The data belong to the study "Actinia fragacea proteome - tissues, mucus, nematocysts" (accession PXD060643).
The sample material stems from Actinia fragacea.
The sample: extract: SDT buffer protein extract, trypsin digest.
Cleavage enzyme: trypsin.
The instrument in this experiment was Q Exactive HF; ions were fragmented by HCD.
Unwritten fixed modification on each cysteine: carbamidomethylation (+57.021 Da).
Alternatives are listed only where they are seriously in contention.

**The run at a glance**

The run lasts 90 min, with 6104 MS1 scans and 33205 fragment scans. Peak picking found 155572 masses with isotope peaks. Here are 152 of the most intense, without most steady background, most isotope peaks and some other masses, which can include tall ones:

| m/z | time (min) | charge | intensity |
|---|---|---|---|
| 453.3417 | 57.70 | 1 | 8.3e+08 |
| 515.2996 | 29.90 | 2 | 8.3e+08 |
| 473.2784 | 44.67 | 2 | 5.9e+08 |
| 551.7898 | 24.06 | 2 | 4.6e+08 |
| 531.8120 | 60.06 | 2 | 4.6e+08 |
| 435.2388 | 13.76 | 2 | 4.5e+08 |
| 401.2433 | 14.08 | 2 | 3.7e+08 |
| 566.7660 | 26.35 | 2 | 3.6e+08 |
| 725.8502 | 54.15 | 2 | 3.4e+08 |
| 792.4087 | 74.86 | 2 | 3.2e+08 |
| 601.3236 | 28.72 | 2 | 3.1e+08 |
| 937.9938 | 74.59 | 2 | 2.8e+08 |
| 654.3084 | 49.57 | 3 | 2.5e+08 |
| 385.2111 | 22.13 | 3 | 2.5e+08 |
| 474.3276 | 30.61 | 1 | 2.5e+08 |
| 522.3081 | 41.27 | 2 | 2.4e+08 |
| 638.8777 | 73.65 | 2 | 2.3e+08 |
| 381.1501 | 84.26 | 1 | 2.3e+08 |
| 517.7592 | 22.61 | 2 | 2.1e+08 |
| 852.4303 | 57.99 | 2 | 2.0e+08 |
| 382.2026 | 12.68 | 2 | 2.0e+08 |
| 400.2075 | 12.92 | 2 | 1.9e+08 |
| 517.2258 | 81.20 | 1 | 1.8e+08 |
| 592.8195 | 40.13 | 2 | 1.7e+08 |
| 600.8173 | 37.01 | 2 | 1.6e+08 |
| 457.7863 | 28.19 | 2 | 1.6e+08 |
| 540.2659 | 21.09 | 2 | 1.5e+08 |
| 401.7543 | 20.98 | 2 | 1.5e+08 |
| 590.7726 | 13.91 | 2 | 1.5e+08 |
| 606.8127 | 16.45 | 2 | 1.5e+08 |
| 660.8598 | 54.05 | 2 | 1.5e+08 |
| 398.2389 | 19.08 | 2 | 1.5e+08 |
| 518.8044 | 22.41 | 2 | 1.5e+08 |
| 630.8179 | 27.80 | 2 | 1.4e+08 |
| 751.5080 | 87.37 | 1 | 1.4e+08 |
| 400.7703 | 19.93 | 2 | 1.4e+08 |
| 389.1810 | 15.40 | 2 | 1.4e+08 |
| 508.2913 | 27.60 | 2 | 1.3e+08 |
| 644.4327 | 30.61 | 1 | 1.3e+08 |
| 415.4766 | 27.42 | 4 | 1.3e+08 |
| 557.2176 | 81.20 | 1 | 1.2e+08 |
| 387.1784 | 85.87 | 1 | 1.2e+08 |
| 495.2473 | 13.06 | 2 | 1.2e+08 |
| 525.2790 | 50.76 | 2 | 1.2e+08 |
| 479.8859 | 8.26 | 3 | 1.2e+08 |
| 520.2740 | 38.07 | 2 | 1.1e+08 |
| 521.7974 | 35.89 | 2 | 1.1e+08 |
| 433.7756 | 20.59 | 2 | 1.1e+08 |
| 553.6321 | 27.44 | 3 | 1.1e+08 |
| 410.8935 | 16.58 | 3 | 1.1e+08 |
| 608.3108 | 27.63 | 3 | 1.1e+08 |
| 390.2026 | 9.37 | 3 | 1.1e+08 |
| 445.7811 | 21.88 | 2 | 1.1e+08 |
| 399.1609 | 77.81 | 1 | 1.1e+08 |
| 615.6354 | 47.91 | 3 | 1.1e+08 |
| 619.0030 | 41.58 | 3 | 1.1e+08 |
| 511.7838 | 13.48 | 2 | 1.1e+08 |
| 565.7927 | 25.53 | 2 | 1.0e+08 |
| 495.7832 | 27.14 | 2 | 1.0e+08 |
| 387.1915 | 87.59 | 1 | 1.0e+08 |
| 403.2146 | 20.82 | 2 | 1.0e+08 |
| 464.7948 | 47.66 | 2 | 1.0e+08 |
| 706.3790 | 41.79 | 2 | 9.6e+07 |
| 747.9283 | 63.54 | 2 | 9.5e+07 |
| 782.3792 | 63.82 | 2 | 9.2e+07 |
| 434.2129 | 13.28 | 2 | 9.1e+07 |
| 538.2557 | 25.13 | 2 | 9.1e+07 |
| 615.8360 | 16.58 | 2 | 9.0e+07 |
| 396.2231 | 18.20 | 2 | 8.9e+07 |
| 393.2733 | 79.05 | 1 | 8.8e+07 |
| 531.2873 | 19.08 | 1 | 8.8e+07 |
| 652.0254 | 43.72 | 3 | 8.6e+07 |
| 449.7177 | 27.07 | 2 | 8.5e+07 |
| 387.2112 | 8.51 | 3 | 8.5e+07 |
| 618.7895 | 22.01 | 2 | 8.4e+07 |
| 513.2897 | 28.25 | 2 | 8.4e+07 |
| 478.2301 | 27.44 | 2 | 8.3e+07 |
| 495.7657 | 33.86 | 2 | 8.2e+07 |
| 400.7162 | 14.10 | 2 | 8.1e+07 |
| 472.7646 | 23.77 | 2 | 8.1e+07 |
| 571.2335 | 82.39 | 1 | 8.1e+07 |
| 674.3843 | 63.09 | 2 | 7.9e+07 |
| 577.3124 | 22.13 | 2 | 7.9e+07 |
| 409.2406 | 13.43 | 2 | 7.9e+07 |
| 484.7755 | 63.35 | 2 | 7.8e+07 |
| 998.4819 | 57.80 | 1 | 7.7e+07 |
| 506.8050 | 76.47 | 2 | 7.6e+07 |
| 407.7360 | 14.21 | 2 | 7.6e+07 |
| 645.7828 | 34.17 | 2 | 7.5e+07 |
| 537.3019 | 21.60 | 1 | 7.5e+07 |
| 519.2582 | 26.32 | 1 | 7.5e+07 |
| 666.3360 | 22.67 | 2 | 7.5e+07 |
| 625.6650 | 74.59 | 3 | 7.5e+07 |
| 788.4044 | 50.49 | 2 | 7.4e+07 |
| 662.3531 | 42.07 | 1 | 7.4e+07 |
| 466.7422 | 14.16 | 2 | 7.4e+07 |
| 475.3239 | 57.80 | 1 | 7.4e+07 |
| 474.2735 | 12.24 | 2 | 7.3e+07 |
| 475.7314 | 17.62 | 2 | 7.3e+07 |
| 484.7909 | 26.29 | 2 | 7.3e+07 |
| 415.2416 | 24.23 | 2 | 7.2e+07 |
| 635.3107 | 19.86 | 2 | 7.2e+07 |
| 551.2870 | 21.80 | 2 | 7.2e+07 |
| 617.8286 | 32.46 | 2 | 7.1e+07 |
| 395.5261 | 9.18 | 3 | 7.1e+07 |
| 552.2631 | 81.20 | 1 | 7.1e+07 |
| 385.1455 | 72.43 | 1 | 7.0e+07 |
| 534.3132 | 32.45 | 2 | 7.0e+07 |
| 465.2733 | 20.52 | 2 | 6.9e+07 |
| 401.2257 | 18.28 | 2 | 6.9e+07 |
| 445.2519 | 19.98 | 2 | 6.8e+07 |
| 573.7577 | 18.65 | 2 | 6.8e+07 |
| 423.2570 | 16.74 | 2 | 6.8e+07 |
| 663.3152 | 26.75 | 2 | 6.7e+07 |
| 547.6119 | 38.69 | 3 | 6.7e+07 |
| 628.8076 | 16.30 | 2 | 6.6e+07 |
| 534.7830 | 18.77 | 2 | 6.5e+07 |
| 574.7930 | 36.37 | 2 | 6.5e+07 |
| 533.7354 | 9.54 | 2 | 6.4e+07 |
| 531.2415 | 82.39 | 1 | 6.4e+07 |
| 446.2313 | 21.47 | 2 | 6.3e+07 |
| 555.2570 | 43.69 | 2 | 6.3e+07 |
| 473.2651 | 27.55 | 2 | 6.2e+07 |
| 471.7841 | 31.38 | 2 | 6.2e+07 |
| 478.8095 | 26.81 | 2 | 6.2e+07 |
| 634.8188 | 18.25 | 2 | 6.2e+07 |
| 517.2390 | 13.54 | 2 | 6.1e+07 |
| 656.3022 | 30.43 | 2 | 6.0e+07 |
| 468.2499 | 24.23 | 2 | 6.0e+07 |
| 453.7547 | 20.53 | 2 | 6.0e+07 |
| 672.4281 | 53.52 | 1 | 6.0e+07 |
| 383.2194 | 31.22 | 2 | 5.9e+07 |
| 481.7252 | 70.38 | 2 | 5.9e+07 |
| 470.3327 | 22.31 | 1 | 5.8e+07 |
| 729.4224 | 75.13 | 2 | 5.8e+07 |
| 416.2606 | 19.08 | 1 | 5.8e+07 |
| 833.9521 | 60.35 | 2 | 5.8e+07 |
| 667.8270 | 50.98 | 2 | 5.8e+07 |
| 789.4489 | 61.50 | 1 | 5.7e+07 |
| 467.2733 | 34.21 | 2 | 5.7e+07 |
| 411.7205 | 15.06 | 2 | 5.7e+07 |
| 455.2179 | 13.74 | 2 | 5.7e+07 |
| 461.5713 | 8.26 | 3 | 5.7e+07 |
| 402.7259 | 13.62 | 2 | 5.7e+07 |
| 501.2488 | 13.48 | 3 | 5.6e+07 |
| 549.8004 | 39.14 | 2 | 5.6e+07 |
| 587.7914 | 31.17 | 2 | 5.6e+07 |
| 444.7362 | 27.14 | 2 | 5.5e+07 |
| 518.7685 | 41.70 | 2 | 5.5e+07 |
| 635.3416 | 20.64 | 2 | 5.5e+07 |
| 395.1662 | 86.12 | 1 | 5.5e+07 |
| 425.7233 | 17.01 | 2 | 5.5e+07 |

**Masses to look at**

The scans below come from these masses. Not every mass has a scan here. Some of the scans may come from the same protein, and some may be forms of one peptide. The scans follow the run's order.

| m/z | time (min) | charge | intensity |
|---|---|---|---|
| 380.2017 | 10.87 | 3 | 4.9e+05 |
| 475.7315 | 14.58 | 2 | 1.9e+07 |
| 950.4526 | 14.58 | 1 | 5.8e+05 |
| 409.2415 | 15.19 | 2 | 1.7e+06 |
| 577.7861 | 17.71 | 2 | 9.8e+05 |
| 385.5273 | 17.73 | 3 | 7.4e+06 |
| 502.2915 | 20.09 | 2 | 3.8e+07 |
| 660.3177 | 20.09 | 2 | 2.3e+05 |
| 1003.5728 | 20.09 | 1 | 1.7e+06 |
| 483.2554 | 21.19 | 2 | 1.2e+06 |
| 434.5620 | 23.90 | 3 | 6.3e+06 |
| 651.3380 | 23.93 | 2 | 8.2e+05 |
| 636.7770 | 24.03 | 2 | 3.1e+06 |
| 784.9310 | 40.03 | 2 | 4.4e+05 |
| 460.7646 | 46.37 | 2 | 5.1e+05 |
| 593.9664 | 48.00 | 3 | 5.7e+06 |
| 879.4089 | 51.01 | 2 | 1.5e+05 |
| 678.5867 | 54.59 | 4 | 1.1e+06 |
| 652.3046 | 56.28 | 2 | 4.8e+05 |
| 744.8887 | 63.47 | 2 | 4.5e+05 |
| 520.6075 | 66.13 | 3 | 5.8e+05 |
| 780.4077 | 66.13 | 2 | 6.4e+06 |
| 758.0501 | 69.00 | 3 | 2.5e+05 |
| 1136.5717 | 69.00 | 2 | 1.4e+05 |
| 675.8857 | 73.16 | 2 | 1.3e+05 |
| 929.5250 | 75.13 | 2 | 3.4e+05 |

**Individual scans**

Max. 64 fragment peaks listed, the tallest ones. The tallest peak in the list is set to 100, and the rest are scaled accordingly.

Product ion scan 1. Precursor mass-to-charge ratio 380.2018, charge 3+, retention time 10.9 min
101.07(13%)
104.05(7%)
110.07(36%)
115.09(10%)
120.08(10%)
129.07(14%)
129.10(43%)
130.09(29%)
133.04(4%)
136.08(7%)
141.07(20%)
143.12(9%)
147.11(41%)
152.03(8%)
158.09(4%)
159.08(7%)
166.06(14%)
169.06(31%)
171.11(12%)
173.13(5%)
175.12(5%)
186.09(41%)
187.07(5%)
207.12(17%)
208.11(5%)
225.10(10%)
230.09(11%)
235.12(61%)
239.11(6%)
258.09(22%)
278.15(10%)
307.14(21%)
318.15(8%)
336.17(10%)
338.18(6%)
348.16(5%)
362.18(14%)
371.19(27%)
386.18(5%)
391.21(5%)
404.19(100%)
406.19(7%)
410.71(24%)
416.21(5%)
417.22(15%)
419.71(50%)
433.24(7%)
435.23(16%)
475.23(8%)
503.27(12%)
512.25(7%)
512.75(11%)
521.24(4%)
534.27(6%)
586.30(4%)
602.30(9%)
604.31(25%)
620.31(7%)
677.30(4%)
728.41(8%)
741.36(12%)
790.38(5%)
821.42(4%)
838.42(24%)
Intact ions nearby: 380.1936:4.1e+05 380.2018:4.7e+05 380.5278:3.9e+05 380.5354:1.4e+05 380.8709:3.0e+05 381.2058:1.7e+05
Call: LGQPHTVPCK as its M+2 isotope
Estimated probability: 0.99
Annotation: 404.19 [y(3)], 235.12 [int(PH)], 419.71 [y(7) 2+], 129.10 [y(1)-H2O], 147.11 [y(1)], 186.09 [int(GQ)], 110.07 [H immonium], 130.09 [y(1)-NH3], 371.19 [y(6) 2+], 604.31 [y(5)], 838.42 [y(7)], 410.71 [y(7)-H2O 2+], 258.09 [int(PC)], 307.14 [y(2)], 207.12 [int(PH-CO)], 435.23 [int(PHTV)], 362.18 [y(6)-H2O 2+], 101.07 [Q immonium], 741.36 [y(6)], 503.27 [y(4)], 171.11 [b(2)], 512.75 [y(9) 2+ 13C], 230.09 [int(PC-CO)], 336.17 [int(PHT)], 143.12 [a(2)], 318.15 [int(PHT-H2O)], 475.23 [y(8)-NH3 2+], 512.25 [y(9) 2+], 338.18 [int(HTV)], 239.11 [int(HT)], 386.18 [y(3)-H2O], 133.04 [C(cam) immonium], 158.09 [int(GQ-CO)], 586.30 [y(5)-H2O]

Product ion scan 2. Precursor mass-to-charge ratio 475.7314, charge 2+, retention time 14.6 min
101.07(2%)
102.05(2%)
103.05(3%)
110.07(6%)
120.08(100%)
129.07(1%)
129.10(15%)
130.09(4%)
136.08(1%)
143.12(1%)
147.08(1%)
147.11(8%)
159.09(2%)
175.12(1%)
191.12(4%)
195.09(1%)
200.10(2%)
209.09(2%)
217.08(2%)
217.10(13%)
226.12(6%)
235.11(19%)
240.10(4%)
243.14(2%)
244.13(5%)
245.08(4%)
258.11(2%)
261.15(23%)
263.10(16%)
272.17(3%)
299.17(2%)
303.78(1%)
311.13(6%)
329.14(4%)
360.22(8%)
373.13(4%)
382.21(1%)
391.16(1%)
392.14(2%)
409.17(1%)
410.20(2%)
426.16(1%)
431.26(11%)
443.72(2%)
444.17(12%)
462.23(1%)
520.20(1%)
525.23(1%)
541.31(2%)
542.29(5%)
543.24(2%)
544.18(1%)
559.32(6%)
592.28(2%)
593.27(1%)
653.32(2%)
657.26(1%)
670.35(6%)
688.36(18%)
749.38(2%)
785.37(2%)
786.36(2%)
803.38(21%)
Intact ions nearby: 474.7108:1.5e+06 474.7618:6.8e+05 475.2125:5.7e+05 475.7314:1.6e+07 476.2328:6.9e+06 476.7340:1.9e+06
Call: FDEQAVNK
Estimated probability: 0.99
Annotation: 120.08 [F immonium], 261.15 [y(2)], 803.38 [y(7)], 235.11 [a(2)], 688.36 [y(6)], 263.10 [b(2)], 129.10 [y(1)-H2O], 444.17 [int(DEQA)], 431.26 [y(4)], 147.11 [y(1)], 360.22 [y(3)], 670.35 [y(6)-H2O], 311.13 [int(EQA-H2O)], 559.32 [y(5)], 542.29 [y(5)-NH3], 244.13 [y(2)-NH3], 130.09 [y(1)-NH3], 329.14 [int(EQA)], 373.13 [int(DEQ)], 245.08 [int(DE)], 240.10 [int(EQ-H2O)], 786.36 [y(7)-NH3], 258.11 [int(EQ)], 392.14 [b(3)], 102.05 [E immonium], 101.07 [Q immonium], 243.14 [y(2)-H2O], 785.37 [y(7)-H2O], 299.17 [int(QAV)], 217.08 [int(DE-CO)], 200.10 [int(QA)], 520.20 [b(4)]

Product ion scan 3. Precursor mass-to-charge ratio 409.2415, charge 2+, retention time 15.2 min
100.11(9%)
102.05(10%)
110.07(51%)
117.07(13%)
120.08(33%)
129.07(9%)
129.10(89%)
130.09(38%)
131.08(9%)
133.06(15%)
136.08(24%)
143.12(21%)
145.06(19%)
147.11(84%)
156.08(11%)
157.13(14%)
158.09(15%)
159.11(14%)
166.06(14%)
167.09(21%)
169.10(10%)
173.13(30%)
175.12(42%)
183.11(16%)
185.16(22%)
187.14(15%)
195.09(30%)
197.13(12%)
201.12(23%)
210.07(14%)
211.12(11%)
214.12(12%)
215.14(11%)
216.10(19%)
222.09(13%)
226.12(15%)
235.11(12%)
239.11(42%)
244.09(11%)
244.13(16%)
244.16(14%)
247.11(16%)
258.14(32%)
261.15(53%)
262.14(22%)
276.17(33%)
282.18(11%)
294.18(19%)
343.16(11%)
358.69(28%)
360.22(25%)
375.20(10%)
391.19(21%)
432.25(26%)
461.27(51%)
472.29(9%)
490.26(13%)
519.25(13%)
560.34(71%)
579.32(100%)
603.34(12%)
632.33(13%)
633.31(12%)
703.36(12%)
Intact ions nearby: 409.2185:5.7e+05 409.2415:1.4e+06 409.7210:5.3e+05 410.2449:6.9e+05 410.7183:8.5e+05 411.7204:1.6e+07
Call: SGIVTVNK
Estimated probability: 0.99
Annotation: 129.10 [y(1)-H2O], 147.11 [y(1)], 560.34 [y(5)], 261.15 [y(2)], 461.27 [y(4)], 130.09 [y(1)-NH3], 258.14 [b(3)], 360.22 [y(3)], 145.06 [b(2)], 244.13 [y(2)-NH3], 117.07 [a(2)]

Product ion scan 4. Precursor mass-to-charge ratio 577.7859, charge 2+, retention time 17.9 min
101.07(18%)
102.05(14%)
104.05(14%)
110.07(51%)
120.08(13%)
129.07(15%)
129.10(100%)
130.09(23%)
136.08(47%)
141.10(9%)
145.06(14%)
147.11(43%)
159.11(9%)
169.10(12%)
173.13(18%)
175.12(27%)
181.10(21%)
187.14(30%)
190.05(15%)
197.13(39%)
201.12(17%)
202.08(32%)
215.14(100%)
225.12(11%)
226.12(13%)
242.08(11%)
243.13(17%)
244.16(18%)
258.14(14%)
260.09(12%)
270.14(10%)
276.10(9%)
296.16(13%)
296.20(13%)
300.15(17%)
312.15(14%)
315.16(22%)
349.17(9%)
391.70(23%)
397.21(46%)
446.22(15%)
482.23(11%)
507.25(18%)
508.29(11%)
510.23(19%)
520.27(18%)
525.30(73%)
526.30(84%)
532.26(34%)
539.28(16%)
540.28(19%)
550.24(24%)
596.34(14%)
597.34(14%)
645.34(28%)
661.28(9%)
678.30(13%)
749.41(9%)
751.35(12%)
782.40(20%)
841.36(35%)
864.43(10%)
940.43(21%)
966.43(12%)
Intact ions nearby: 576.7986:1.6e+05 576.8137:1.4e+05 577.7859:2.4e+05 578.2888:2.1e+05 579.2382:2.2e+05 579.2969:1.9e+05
Call: LTVYQGGSSDK
Estimated probability: 0.99
Annotation: 129.10 [y(1)-H2O], 215.14 [b(2)], 136.08 [Y immonium], 147.11 [y(1)], 197.13 [b(2)-H2O], 841.36 [y(8)], 202.08 [int(GGS)], 187.14 [a(2)], 550.24 [y(6)], 130.09 [y(1)-NH3], 940.43 [y(9)], 101.07 [Q immonium], 678.30 [y(7)], 296.20 [b(3)-H2O], 349.17 [y(3)], 661.28 [y(7)-NH3]

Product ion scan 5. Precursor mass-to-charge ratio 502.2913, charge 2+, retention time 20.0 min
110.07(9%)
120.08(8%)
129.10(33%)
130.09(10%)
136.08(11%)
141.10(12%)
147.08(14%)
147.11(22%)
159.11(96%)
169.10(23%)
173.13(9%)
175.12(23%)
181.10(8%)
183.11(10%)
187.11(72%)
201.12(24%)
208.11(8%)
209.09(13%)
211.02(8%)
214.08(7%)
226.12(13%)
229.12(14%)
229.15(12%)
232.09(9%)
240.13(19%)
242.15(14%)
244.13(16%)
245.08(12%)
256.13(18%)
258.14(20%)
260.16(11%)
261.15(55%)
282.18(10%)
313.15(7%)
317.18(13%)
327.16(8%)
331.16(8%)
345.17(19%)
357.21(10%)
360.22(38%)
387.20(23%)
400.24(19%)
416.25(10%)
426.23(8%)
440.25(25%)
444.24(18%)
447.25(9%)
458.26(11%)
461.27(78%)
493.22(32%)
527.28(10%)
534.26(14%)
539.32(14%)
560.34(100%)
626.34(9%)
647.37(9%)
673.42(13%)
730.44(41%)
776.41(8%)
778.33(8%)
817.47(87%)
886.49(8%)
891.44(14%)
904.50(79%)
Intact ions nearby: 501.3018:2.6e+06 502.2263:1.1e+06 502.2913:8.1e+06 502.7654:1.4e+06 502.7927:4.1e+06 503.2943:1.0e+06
Against scan 3, the neutral mass is about 186.10 Da heavier. Recurring here: scan 3's y(1), y(2), y(3), y(4) and y(5). Shifted by that mass: scan 3's b(2) to 331.16 (b(4) here), b(3) to 444.24 (b(5) here).
Call: VSSGIVTVNK
Estimated probability: 0.99
Annotation: 560.34 [y(5)], 159.11 [a(2)], 817.47 [y(8)], 904.50 [y(9)], 461.27 [y(4)], 187.11 [b(2)], 261.15 [y(2)], 730.44 [y(7)], 360.22 [y(3)], 129.10 [y(1)-H2O], 201.12 [int(VT)], 169.10 [b(2)-H2O], 147.11 [y(1)], 258.14 [int(SGI)], 400.24 [y(8)-H2O 2+], 240.13 [int(SGI-H2O)], 345.17 [int(SSGI)], 256.13 [b(3)-H2O], 444.24 [b(5)], 244.13 [y(2)-NH3], 673.42 [y(6)], 130.09 [y(1)-NH3], 416.25 [a(5)], 357.21 [y(7)-NH3 2+], 183.11 [int(VT-H2O)], 232.09 [int(SSG)], 626.34 [b(7)-H2O], 173.13 [int(VT-CO)], 426.23 [b(5)-H2O], 331.16 [b(4)], 886.49 [y(9)-H2O], 313.15 [b(4)-H2O], 214.08 [int(SSG-H2O)]

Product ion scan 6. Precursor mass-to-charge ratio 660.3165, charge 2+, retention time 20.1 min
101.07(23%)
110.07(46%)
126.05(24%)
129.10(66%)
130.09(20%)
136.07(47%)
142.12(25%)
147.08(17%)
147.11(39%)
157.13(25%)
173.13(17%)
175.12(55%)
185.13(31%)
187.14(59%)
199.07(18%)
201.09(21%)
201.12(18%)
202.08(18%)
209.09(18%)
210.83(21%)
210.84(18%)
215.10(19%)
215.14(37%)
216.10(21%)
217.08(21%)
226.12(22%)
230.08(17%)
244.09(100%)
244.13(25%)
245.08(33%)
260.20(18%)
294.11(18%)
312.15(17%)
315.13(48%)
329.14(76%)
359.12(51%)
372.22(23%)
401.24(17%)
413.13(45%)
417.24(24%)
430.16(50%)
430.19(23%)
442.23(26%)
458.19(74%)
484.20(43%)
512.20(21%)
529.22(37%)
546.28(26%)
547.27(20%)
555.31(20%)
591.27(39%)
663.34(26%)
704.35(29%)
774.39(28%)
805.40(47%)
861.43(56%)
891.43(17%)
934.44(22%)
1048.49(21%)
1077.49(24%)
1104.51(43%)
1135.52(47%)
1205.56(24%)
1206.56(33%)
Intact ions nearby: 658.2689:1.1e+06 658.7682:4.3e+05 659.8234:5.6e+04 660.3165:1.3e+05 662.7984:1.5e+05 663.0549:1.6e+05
Call: IASNETLSAEER
Estimated probability: 0.90
Annotation: 175.12 [y(1)], 805.40 [y(7)], 1135.52 [y(10)], 591.27 [y(5)], 1206.56 [y(11)], 185.13 [b(2)], 704.35 [y(6)], 157.13 [a(2)], 934.44 [y(8)], 1048.49 [y(9)]

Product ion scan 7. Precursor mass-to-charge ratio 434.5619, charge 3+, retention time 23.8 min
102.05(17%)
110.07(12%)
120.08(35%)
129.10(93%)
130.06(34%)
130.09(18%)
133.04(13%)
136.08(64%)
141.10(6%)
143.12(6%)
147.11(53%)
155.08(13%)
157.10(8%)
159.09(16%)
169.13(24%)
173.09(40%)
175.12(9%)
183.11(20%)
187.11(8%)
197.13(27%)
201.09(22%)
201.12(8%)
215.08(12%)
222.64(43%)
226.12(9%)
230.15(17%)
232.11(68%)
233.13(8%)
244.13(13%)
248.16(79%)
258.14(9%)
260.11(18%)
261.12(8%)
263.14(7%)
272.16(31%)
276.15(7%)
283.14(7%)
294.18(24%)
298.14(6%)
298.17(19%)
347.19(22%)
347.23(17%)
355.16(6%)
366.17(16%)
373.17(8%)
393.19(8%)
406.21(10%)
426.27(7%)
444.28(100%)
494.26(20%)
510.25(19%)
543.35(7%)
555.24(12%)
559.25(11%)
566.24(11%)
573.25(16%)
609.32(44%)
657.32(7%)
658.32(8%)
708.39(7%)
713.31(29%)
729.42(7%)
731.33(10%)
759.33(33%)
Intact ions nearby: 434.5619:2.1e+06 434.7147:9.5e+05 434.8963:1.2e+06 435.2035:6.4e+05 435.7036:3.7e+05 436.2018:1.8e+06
Call: AEDKEWVPVTK
Estimated probability: 0.99
Annotation: 444.28 [y(4)], 129.10 [y(1)-H2O], 248.16 [y(2)], 147.11 [y(1)], 222.64 [y(4) 2+], 173.09 [a(2)], 759.33 [b(6)], 201.09 [b(2)], 298.17 [int(PVT)], 130.09 [y(1)-NH3], 347.23 [y(3)], 102.05 [E immonium], 230.15 [y(2)-H2O], 573.25 [b(5)], 159.09 [W immonium], 555.24 [b(5)-H2O], 559.25 [int(DKEW)], 731.33 [a(6)], 373.17 [int(EDK)], 543.35 [y(5)], 426.27 [y(4)-H2O], 729.42 [y(6)], 355.16 [int(EDK-H2O)]

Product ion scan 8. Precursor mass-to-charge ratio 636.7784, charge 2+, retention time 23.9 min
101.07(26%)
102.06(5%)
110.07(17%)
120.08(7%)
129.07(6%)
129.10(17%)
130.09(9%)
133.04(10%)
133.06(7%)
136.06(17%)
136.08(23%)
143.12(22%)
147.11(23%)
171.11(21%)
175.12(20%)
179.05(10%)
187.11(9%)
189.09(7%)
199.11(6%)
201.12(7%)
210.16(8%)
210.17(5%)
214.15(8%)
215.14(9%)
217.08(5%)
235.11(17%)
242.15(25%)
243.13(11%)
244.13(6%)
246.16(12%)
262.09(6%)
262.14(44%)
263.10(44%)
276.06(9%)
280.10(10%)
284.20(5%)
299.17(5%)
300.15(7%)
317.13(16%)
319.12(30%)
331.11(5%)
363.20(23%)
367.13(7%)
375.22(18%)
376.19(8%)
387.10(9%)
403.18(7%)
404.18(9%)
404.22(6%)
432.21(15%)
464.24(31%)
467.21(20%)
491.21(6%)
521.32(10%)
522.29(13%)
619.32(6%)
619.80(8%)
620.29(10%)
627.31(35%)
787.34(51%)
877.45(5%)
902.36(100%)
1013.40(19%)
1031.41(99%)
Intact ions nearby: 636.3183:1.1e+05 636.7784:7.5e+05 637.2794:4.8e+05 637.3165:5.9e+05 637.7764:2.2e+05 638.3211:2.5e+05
Call: AGIEDCYTSTR
Estimated probability: 0.99
Annotation: 902.36 [y(7)], 1031.41 [y(8)], 787.34 [y(6)], 627.31 [y(5)], 464.24 [y(4)], 101.07 [a(2)], 242.15 [b(3)], 136.08 [Y immonium], 363.20 [y(3)], 143.12 [int(GI-CO)], 171.11 [int(GI)], 175.12 [y(1)], 1013.40 [y(8)-H2O], 243.13 [int(IE)], 133.04 [C(cam) immonium], 276.06 [int(DC)], 215.14 [int(IE-CO)], 214.15 [a(3)], 189.09 [int(TS)], 300.15 [int(GIE)], 129.07 [b(2)], 102.06 [E immonium]

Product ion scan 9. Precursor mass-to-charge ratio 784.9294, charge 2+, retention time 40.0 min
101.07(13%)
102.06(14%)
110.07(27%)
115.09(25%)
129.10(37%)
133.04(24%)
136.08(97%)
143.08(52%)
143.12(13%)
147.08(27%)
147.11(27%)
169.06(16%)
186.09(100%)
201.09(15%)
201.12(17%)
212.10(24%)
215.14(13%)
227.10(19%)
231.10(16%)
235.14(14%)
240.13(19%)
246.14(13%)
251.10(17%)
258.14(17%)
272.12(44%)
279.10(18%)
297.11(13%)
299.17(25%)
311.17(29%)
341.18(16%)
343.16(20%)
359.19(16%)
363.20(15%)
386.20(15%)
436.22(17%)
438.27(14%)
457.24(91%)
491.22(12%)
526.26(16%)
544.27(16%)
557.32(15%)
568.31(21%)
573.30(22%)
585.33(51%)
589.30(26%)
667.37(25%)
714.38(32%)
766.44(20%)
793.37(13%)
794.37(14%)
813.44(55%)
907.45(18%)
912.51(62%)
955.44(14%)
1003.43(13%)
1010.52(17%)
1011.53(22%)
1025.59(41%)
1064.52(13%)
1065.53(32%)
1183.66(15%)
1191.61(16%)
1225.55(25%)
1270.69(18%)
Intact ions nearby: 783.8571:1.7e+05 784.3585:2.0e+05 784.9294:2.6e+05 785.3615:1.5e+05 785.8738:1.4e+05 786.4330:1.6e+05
Call: GQLSSAIVVEKPNVQ
Estimated probability: 0.99
Annotation: 186.09 [b(2)], 457.24 [y(4)], 912.51 [y(8)], 813.44 [y(7)], 585.33 [y(5)], 1025.59 [y(9)], 714.38 [y(6)], 311.17 [int(PNV)], 147.08 [y(1)], 299.17 [b(3)], 568.31 [y(5)-NH3], 343.16 [y(3)-NH3], 1270.69 [y(12)], 169.06 [b(2)-NH3], 359.19 [int(LSSA)], 544.27 [b(6)], 526.26 [b(6)-H2O], 386.20 [b(4)], 1183.66 [y(11)], 102.06 [E immonium], 101.07 [Q immonium], 246.14 [y(2)]

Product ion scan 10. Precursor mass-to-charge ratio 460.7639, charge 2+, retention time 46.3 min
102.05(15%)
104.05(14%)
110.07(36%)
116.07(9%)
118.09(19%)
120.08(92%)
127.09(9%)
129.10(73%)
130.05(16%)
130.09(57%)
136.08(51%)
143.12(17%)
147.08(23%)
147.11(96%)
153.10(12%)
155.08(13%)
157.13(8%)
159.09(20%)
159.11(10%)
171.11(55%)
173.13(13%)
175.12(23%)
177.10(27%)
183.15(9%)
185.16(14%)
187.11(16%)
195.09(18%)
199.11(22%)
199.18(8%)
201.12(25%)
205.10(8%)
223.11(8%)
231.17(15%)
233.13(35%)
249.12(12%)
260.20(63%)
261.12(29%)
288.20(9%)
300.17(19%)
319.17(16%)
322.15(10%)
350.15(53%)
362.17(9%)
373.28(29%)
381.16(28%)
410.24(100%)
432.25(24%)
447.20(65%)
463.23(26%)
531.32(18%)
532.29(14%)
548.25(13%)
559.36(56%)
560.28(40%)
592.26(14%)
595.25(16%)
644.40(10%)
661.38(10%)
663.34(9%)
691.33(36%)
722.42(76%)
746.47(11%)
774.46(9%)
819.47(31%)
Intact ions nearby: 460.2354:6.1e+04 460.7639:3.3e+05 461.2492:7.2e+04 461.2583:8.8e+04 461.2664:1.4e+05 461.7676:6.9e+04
Call: TPYWIIK
Estimated probability: 0.99
Annotation: 410.24 [y(6) 2+], 147.11 [y(1)], 722.42 [y(5)], 129.10 [y(1)-H2O], 447.20 [int(PYW)], 260.20 [y(2)], 130.09 [y(1)-NH3], 559.36 [y(4)], 171.11 [a(2)], 136.08 [Y immonium], 560.28 [int(PYWI)], 819.47 [y(6)], 373.28 [y(3)], 463.23 [int(YWI)], 199.11 [b(2)], 159.09 [W immonium], 548.25 [b(4)], 362.17 [b(3)]

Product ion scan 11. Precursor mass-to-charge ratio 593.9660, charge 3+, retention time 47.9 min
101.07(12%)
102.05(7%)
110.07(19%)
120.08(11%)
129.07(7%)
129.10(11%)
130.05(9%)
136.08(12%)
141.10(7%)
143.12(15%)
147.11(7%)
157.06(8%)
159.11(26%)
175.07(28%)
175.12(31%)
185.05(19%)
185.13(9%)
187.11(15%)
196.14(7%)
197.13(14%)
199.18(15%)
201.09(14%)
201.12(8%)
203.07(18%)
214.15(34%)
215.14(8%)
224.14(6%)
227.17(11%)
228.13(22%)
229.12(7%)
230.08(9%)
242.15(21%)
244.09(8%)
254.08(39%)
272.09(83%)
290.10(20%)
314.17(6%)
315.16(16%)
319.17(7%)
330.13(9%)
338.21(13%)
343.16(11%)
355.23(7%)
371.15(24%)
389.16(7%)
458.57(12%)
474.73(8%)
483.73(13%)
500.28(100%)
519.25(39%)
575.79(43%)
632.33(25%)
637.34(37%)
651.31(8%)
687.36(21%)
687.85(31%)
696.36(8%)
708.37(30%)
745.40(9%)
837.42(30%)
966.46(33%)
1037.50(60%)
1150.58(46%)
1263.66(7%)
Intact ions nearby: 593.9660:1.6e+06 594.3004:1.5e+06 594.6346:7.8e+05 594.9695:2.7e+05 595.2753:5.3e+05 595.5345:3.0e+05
Call: DSSVQILAEEAHPLDR
Estimated probability: 0.99
Annotation: 500.28 [y(4)], 272.09 [b(3)-H2O], 1037.50 [y(9)], 1150.58 [y(10)], 575.79 [y(10) 2+], 519.25 [y(9) 2+], 637.34 [y(5)], 214.15 [int(QI-CO)], 966.46 [y(8)], 687.85 [y(12)-NH3 2+], 175.12 [y(1)], 708.37 [y(6)], 837.42 [y(7)], 175.07 [a(2)], 159.11 [int(SV-CO)], 632.33 [y(11) 2+], 371.15 [b(4)-H2O], 228.13 [int(VQ)], 687.36 [y(12)-H2O 2+], 242.15 [int(QI)], 290.10 [b(3)], 110.07 [H immonium], 185.05 [b(2)-H2O], 203.07 [b(2)], 315.16 [int(SVQ)], 199.18 [int(IL-CO)], 187.11 [int(SV)], 201.09 [int(AE)], 483.73 [y(8) 2+], 101.07 [Q immonium], 227.17 [int(IL)], 185.13 [int(LA)], 330.13 [int(AEE)], 696.36 [y(12) 2+], 201.12 [int(LD-CO)], 474.73 [y(8)-H2O 2+], 1263.66 [y(11)], 102.05 [E immonium], 319.17 [y(5) 2+], 229.12 [int(LD)], 355.23 [int(QIL)], 389.16 [b(4)], 314.17 [int(LAE)]

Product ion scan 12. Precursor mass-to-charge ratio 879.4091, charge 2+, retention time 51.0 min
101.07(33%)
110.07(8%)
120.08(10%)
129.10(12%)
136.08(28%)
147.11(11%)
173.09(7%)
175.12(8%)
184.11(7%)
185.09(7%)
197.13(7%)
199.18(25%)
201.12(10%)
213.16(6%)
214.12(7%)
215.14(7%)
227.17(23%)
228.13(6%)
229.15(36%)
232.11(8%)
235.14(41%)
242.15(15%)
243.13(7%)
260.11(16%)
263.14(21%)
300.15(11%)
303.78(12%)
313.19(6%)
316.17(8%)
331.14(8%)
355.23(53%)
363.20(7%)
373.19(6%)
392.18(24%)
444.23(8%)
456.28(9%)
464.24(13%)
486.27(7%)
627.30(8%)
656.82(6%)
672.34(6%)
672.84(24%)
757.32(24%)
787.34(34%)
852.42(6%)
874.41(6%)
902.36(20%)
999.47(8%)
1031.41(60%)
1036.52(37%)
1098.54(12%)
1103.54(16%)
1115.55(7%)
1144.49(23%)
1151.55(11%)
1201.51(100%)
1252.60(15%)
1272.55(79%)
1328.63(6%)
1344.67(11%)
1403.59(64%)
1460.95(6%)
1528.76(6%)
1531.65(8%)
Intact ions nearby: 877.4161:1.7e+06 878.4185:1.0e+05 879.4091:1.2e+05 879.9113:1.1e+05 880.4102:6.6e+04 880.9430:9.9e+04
Relative to scan 8, the neutral mass is about 485.26 Da heavier. Recurring here: that scan's y(1), y(3), y(4), y(5), y(6), y(7) and y(8).
Call: LLQMAGIEDCYTSTR
Estimated probability: 0.99
Annotation: 1201.51 [y(10)], 1272.55 [y(11)], 1403.59 [y(12)], 1031.41 [y(8)], 355.23 [b(3)], 787.34 [y(6)], 101.07 [Q immonium], 136.08 [Y immonium], 199.18 [a(2)], 757.32 [y(13)-H2O 2+], 227.17 [b(2)], 1144.49 [y(9)], 902.36 [y(7)], 260.11 [int(QM)], 242.15 [int(LQ)], 464.24 [y(4)], 300.15 [int(GIE)], 444.23 [int(LQMA)], 1531.65 [y(13)], 627.30 [y(5)], 331.14 [int(QMA)], 232.11 [int(QM-CO)], 175.12 [y(1)], 215.14 [int(IE-CO)], 243.13 [int(IE)], 363.20 [y(3)], 486.27 [b(4)], 373.19 [int(LQM)]

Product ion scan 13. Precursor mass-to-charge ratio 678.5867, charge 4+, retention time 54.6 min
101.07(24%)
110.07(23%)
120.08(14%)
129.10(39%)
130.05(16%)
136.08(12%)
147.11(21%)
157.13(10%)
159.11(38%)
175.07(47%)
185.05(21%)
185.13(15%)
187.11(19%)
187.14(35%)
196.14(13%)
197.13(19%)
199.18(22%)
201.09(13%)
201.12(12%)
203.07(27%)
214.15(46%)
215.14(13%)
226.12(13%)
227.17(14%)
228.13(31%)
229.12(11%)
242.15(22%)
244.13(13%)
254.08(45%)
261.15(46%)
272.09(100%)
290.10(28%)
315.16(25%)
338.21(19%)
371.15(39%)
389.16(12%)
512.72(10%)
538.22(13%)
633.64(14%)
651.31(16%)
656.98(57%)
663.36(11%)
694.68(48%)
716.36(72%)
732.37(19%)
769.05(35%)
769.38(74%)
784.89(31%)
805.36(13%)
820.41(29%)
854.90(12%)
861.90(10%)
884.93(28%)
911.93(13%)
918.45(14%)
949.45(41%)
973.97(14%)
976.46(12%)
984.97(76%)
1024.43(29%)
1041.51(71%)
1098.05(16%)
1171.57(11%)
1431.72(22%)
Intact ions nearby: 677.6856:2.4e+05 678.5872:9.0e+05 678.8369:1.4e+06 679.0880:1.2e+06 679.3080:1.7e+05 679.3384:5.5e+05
Relative to scan 11, the neutral mass is about 931.44 Da heavier. Recurring here: scan 11's b(2), b(3) and b(4). Shifted by that mass, divided by the ion's charge: that scan's y(4) to 1431.72 (y(12) here), y(5) 2+ to 784.89 (y(13) 2+ here), y(8) 2+ to 949.45 (y(16) 2+ here), y(9) 2+ to 984.97 (y(17) 2+ here), y(10) 2+ to 1041.51 (y(18) 2+ here).
Call: DSSVQILAEEAHPLDRFDEQAVNK
Estimated probability: 0.99
Annotation: 272.09 [b(3)-H2O], 984.97 [y(17) 2+], 716.36 [y(12) 2+], 1041.51 [y(18) 2+], 656.98 [y(17) 3+], 694.68 [y(18) 3+], 175.07 [a(2)], 261.15 [y(2)], 214.15 [int(QI-CO)], 949.45 [y(16) 2+], 129.10 [y(1)-H2O], 371.15 [b(4)-H2O], 159.11 [int(SV-CO)], 228.13 [int(VQ)], 784.89 [y(13) 2+], 820.41 [y(14) 2+], 884.93 [y(15) 2+], 290.10 [b(3)], 203.07 [b(2)], 315.16 [int(SVQ)], 101.07 [Q immonium], 110.07 [H immonium], 199.18 [int(IL-CO)], 242.15 [int(QI)], 1431.72 [y(12)], 147.11 [y(1)], 185.05 [b(2)-H2O], 187.11 [int(SV)], 732.37 [y(19) 3+], 1098.05 [y(19) 2+], 185.13 [int(LA)], 227.17 [int(IL)], 120.08 [F immonium], 201.09 [int(AE)], 244.13 [y(2)-NH3], 976.46 [y(17)-NH3 2+], 201.12 [int(LD-CO)], 389.16 [b(4)], 229.12 [int(LD)], 157.13 [int(LA-CO)]

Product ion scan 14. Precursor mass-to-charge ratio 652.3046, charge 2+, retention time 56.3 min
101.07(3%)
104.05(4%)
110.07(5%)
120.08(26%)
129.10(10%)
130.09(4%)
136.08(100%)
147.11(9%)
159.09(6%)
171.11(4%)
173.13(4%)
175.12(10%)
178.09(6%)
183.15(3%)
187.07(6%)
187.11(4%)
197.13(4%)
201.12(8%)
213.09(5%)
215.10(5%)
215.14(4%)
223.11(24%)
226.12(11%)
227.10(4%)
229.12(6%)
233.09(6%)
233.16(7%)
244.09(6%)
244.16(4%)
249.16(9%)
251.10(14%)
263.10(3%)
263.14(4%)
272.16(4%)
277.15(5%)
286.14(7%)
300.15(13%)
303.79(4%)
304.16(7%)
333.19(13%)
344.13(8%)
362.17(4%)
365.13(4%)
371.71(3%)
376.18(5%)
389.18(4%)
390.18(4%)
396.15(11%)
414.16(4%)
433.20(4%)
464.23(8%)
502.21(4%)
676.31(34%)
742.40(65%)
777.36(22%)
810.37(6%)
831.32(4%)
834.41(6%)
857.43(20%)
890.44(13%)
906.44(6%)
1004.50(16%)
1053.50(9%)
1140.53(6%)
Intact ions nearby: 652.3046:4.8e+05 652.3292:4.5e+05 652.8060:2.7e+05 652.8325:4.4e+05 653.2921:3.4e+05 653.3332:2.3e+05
Call: YSYLTPDMWK
Estimated probability: 0.99
Annotation: 136.08 [Y immonium], 676.31 [y(5)], 223.11 [a(2)], 777.36 [y(6)], 251.10 [b(2)], 333.19 [y(2)], 890.44 [y(7)], 396.15 [b(3)-H2O], 129.10 [y(1)-H2O], 249.16 [int(YL-CO)], 147.11 [y(1)], 1053.50 [y(8)], 344.13 [int(PDM)], 464.23 [y(3)], 1140.53 [y(9)], 159.09 [W immonium], 233.09 [b(2)-H2O], 213.09 [int(PD)], 277.15 [int(YL)], 197.13 [int(LT-H2O)], 130.09 [y(1)-NH3], 104.05 [M immonium], 215.14 [int(LT)], 389.18 [y(6) 2+], 414.16 [b(3)]

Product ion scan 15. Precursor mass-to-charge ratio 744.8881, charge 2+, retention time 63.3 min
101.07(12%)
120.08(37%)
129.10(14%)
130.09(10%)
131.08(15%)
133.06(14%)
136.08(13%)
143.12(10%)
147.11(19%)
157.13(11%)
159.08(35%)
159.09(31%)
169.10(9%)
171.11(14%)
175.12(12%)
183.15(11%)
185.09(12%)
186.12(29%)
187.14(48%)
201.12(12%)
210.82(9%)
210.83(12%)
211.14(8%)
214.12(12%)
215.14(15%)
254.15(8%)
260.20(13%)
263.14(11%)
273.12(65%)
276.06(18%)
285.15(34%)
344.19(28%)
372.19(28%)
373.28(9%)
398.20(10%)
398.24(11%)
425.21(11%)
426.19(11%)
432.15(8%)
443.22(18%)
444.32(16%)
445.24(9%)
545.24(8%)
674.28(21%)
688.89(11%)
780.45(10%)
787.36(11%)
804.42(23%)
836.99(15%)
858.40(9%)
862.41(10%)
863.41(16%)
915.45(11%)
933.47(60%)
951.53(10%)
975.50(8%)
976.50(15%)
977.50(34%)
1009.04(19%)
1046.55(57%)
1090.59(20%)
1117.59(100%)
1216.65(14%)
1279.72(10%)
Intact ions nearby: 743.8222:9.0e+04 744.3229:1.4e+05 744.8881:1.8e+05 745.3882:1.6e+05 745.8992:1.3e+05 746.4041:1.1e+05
Call: SANVAIECAEALLK
Estimated probability: 0.99
Annotation: 1117.59 [y(10)], 273.12 [b(3)], 933.47 [y(8)], 1046.55 [y(9)], 159.08 [b(2)], 285.15 [int(ANV)], 186.12 [int(NV-CO)], 344.19 [a(4)], 372.19 [b(4)], 804.42 [y(7)], 147.11 [y(1)], 443.22 [b(5)], 444.32 [y(4)], 131.08 [a(2)], 171.11 [int(VA)], 129.10 [y(1)-H2O], 1216.65 [y(11)], 260.20 [y(2)], 214.12 [int(NV)], 425.21 [b(5)-H2O], 915.45 [y(8)-H2O], 426.19 [b(5)-NH3], 398.24 [int(NVAI)], 130.09 [y(1)-NH3], 143.12 [int(VA-CO)], 373.28 [y(3)], 432.15 [int(CAEA)]

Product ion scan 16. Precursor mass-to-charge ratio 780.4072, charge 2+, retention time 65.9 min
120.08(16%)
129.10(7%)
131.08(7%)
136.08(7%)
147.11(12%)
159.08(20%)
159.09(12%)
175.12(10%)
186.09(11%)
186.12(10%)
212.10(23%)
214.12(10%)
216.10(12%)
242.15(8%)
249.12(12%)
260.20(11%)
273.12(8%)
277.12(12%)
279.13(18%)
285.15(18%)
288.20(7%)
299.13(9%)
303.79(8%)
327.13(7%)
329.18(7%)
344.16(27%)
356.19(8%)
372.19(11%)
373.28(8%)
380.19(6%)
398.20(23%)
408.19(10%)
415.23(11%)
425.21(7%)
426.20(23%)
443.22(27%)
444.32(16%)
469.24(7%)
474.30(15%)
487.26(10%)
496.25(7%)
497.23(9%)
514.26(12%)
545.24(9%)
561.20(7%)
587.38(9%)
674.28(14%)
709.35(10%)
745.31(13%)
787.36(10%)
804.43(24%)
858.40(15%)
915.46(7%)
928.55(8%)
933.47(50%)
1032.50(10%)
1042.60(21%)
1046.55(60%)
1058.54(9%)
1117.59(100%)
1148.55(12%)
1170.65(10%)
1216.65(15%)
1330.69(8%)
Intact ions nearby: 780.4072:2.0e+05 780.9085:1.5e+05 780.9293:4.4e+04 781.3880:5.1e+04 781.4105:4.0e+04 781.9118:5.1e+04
Relative to scan 15, this peptide measures about 71.04 Da heavier. Recurring here: that scan's y(2), y(3), y(4), y(7), y(8), y(9), y(10) and y(11). Moved by the same mass: scan 15's b(3) to 344.16 (b(4) here), b(4) to 443.22 (b(5) here), b(5) to 514.26 (b(6) here).
Call: ASANVAIECAEALLK
Estimated probability: 0.99
Annotation: 1117.59 [y(10)], 1046.55 [y(9)], 933.47 [y(8)], 443.22 [b(5)], 344.16 [b(4)], 804.43 [y(7)], 426.20 [b(5)-NH3], 212.10 [b(3)-H2O], 159.08 [b(2)], 285.15 [int(ANV)], 444.32 [y(4)], 1216.65 [y(11)], 147.11 [y(1)], 514.26 [b(6)], 260.20 [y(2)], 372.19 [int(SANV)], 186.09 [int(AN)], 415.23 [a(5)], 186.12 [int(NV-CO)], 214.12 [int(NV)], 497.23 [b(6)-NH3], 273.12 [int(SAN)], 356.19 [int(ANVA)], 373.28 [y(3)], 1330.69 [y(12)], 425.21 [b(5)-H2O], 129.10 [y(1)-H2O], 496.25 [b(6)-H2O], 915.46 [y(8)-H2O], 327.13 [b(4)-NH3], 131.08 [a(2)]

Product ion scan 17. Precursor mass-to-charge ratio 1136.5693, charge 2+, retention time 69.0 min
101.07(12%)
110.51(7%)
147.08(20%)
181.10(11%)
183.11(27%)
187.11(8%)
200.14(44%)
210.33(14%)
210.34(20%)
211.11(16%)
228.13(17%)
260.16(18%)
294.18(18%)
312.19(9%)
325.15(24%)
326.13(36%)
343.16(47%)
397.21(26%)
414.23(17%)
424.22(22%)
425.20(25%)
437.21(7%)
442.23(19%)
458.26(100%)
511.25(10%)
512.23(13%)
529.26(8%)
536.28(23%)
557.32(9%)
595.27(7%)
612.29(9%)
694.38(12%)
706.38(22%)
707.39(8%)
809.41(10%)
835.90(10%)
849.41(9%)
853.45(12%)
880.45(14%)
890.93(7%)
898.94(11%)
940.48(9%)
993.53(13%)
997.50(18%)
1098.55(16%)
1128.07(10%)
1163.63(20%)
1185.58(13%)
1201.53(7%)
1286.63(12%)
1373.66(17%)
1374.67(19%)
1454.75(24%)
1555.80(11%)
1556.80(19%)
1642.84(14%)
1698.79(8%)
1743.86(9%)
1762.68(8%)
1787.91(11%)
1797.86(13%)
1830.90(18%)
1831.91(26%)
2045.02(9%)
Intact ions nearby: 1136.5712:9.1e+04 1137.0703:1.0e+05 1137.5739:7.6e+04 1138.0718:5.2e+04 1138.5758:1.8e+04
Call: QVDVSTSTGSFGILADHVPTIQ
Estimated probability: 0.99
Annotation: 458.26 [y(4)], 343.16 [b(3)], 200.14 [a(2)], 326.13 [b(3)-NH3], 1831.91 [y(18) 13C], 425.20 [b(4)-NH3], 1454.75 [y(14)], 325.15 [b(3)-H2O], 424.22 [b(4)-H2O], 1163.63 [y(11)], 147.08 [y(1)], 442.23 [b(4)], 1374.67 [b(14)-H2O], 1556.80 [y(15) 13C], 260.16 [y(2)], 294.18 [int(PTI-H2O)], 1830.90 [y(18)], 414.23 [a(4)], 228.13 [b(2)], 211.11 [b(2)-NH3], 880.45 [y(8)], 1642.84 [y(16)], 993.53 [y(9)], 512.23 [b(5)-NH3], 1797.86 [b(18)-NH3], 101.07 [a(1)], 694.38 [y(6)], 898.94 [b(18)-H2O 2+], 1555.80 [y(15)], 1128.07 [parent-NH3 2+], 511.25 [b(5)-H2O], 809.41 [y(7)], 612.29 [b(6)-H2O], 2045.02 [y(20)], 557.32 [y(5)], 1743.86 [y(17)], 849.41 [b(17)-H2O 2+], 312.19 [int(PTI)], 187.11 [int(VS)], 1698.79 [b(17)-NH3], 529.26 [b(5)], 437.21 [int(LADH)]

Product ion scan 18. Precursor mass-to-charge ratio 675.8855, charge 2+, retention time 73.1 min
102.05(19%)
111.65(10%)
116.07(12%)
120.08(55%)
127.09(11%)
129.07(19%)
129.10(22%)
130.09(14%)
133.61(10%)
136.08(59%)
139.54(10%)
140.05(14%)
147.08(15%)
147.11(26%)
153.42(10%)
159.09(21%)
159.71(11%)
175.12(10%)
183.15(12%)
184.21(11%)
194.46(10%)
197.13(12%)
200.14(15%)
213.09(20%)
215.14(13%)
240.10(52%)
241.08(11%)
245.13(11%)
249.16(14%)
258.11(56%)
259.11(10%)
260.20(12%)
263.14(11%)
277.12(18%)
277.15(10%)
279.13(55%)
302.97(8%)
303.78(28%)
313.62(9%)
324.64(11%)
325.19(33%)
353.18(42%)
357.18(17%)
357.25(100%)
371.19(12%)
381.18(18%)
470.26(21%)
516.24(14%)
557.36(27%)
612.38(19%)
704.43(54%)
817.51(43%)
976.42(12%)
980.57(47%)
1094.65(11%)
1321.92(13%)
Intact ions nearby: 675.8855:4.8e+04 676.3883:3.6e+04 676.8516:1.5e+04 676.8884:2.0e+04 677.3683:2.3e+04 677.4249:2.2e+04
Call: EQIYLFSLPIK
Estimated probability: 0.99
Annotation: 357.25 [y(3)], 136.08 [Y immonium], 258.11 [b(2)], 120.08 [F immonium], 704.43 [y(6)], 240.10 [b(2)-H2O], 980.57 [y(8)], 817.51 [y(7)], 353.18 [b(3)-H2O], 557.36 [y(5)], 147.11 [y(1)], 129.10 [y(1)-H2O], 102.05 [a(1)], 516.24 [b(4)-H2O], 249.16 [int(IY-CO)], 130.09 [y(1)-NH3], 371.19 [b(3)], 260.20 [y(2)], 241.08 [b(2)-NH3], 277.15 [int(IY)]

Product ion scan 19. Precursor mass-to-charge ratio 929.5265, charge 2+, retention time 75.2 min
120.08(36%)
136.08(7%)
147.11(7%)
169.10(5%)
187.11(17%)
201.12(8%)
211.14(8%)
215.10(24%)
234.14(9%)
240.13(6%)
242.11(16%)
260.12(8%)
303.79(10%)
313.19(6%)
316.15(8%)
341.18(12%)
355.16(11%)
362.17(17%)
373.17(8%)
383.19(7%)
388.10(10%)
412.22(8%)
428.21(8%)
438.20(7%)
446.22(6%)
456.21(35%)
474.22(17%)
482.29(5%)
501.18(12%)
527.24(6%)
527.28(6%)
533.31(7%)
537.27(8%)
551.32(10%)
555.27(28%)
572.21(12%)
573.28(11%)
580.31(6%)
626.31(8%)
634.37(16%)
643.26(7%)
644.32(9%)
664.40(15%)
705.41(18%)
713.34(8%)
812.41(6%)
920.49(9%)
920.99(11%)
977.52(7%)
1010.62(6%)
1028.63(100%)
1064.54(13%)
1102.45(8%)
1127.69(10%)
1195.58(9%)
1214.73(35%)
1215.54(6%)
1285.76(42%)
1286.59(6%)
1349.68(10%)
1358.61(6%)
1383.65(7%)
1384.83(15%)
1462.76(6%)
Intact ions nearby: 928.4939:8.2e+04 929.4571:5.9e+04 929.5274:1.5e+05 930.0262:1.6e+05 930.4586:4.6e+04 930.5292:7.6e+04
Call: DVTGTVASVPLIASSIISK
Estimated probability: 0.99
Annotation: 1028.63 [y(10)], 1285.76 [y(13)], 456.21 [b(5)-H2O], 1214.73 [y(12)], 555.27 [b(6)-H2O], 215.10 [b(2)], 705.41 [y(7)], 187.11 [a(2)], 474.22 [b(5)], 634.37 [y(6)], 242.11 [int(TGT-H2O)], 1384.83 [y(14)], 573.28 [b(6)], 355.16 [b(4)-H2O], 1127.69 [y(11)], 644.32 [b(7)], 234.14 [y(2)], 373.17 [b(4)], 260.12 [int(TGT)], 626.31 [b(7)-H2O], 316.15 [b(3)], 713.34 [b(8)-H2O], 201.12 [int(VT)], 211.14 [int(PL)], 147.11 [y(1)], 446.22 [a(5)], 812.41 [b(9)-H2O], 1010.62 [y(10)-H2O], 482.29 [int(PLIAS)]

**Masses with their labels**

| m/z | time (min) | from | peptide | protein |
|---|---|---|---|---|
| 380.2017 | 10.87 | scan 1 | LGQPHTVPCK as its M+2 isotope | Small ribosomal subunit protein uS5 (A0A6P8HCJ6) |
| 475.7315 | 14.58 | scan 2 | FDEQAVNK | ATP synthase F(1) complex subunit delta, mitochondrial (A0A6P8HT25) |
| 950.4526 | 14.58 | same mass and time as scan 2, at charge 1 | FDEQAVNK | ATP synthase F(1) complex subunit delta, mitochondrial (A0A6P8HT25) |
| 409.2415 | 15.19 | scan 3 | SGIVTVNK | ATP synthase F(1) complex subunit delta, mitochondrial (A0A6P8HT25) |
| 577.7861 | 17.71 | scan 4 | LTVYQGGSSDK | ATP synthase F(1) complex subunit delta, mitochondrial (A0A6P8HT25) |
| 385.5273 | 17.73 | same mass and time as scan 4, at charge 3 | LTVYQGGSSDK | ATP synthase F(1) complex subunit delta, mitochondrial (A0A6P8HT25) |
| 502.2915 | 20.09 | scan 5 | VSSGIVTVNK | ATP synthase F(1) complex subunit delta, mitochondrial (A0A6P8HT25) |
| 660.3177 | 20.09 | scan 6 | IASNETLSAEER | Coiled-coil domain-containing protein 39 (A0A6P8HLN7) |
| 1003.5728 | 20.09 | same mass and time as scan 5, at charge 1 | VSSGIVTVNK | ATP synthase F(1) complex subunit delta, mitochondrial (A0A6P8HT25) |
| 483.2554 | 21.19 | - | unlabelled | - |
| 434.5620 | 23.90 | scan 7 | AEDKEWVPVTK | Small ribosomal subunit protein uS5 (A0A6P8HCJ6) |
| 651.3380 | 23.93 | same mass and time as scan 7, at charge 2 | AEDKEWVPVTK | Small ribosomal subunit protein uS5 (A0A6P8HCJ6) |
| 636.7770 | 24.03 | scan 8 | AGIEDCYTSTR | Small ribosomal subunit protein uS5 (A0A6P8HCJ6) |
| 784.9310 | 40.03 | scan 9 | GQLSSAIVVEKPNVQ | vesicle-fusing ATPase (A0A6P8I6G7) |
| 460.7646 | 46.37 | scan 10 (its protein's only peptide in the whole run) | TPYWIIK | Cathepsin L-like (A0A6P8JGH4) (rests on one peptide) |
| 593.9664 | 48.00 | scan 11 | DSSVQILAEEAHPLDR | ATP synthase F(1) complex subunit delta, mitochondrial (A0A6P8HT25) |
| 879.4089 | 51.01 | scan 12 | LLQMAGIEDCYTSTR | Small ribosomal subunit protein uS5 (A0A6P8HCJ6) |
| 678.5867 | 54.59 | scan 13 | DSSVQILAEEAHPLDRFDEQAVNK | ATP synthase F(1) complex subunit delta, mitochondrial (A0A6P8HT25) |
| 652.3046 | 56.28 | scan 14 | YSYLTPDMWK | Small ribosomal subunit protein uS5 (A0A6P8HCJ6) |
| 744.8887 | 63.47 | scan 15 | SANVAIECAEALLK | ATP synthase F(1) complex subunit delta, mitochondrial (A0A6P8HT25) |
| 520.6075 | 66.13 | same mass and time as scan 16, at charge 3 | ASANVAIECAEALLK | ATP synthase F(1) complex subunit delta, mitochondrial (A0A6P8HT25) |
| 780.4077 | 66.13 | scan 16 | ASANVAIECAEALLK | ATP synthase F(1) complex subunit delta, mitochondrial (A0A6P8HT25) |
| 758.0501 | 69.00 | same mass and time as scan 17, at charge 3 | QVDVSTSTGSFGILADHVPTIQ | ATP synthase F(1) complex subunit delta, mitochondrial (A0A6P8HT25) |
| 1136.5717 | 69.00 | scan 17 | QVDVSTSTGSFGILADHVPTIQ | ATP synthase F(1) complex subunit delta, mitochondrial (A0A6P8HT25) |
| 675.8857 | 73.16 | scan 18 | EQIYLFSLPIK | Small ribosomal subunit protein uS5 (A0A6P8HCJ6) |
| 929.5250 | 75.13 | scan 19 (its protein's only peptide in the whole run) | DVTGTVASVPLIASSIISK | Thymidine phosphorylase (A0A6P8HJD7) (rests on one peptide) |

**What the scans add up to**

- Scans 1, 7, 8, 12, 14 and 18: 6 peptides of Small ribosomal subunit protein uS5 (LOC116291172, A0A6P8HCJ6, Actinia tenebrosa). These scans cover residues 39-49, 63-73, 158-167, 197-211 and 232-241 of its 276 residues.
- Scans 2, 3, 4, 5, 11, 13, 15, 16 and 17: 9 peptides of ATP synthase F(1) complex subunit delta, mitochondrial (LOC116294842, A0A6P8HT25, Actinia tenebrosa). These scans cover residues 54-75, 82-92, 95-128 and 147-161 of its 165 residues.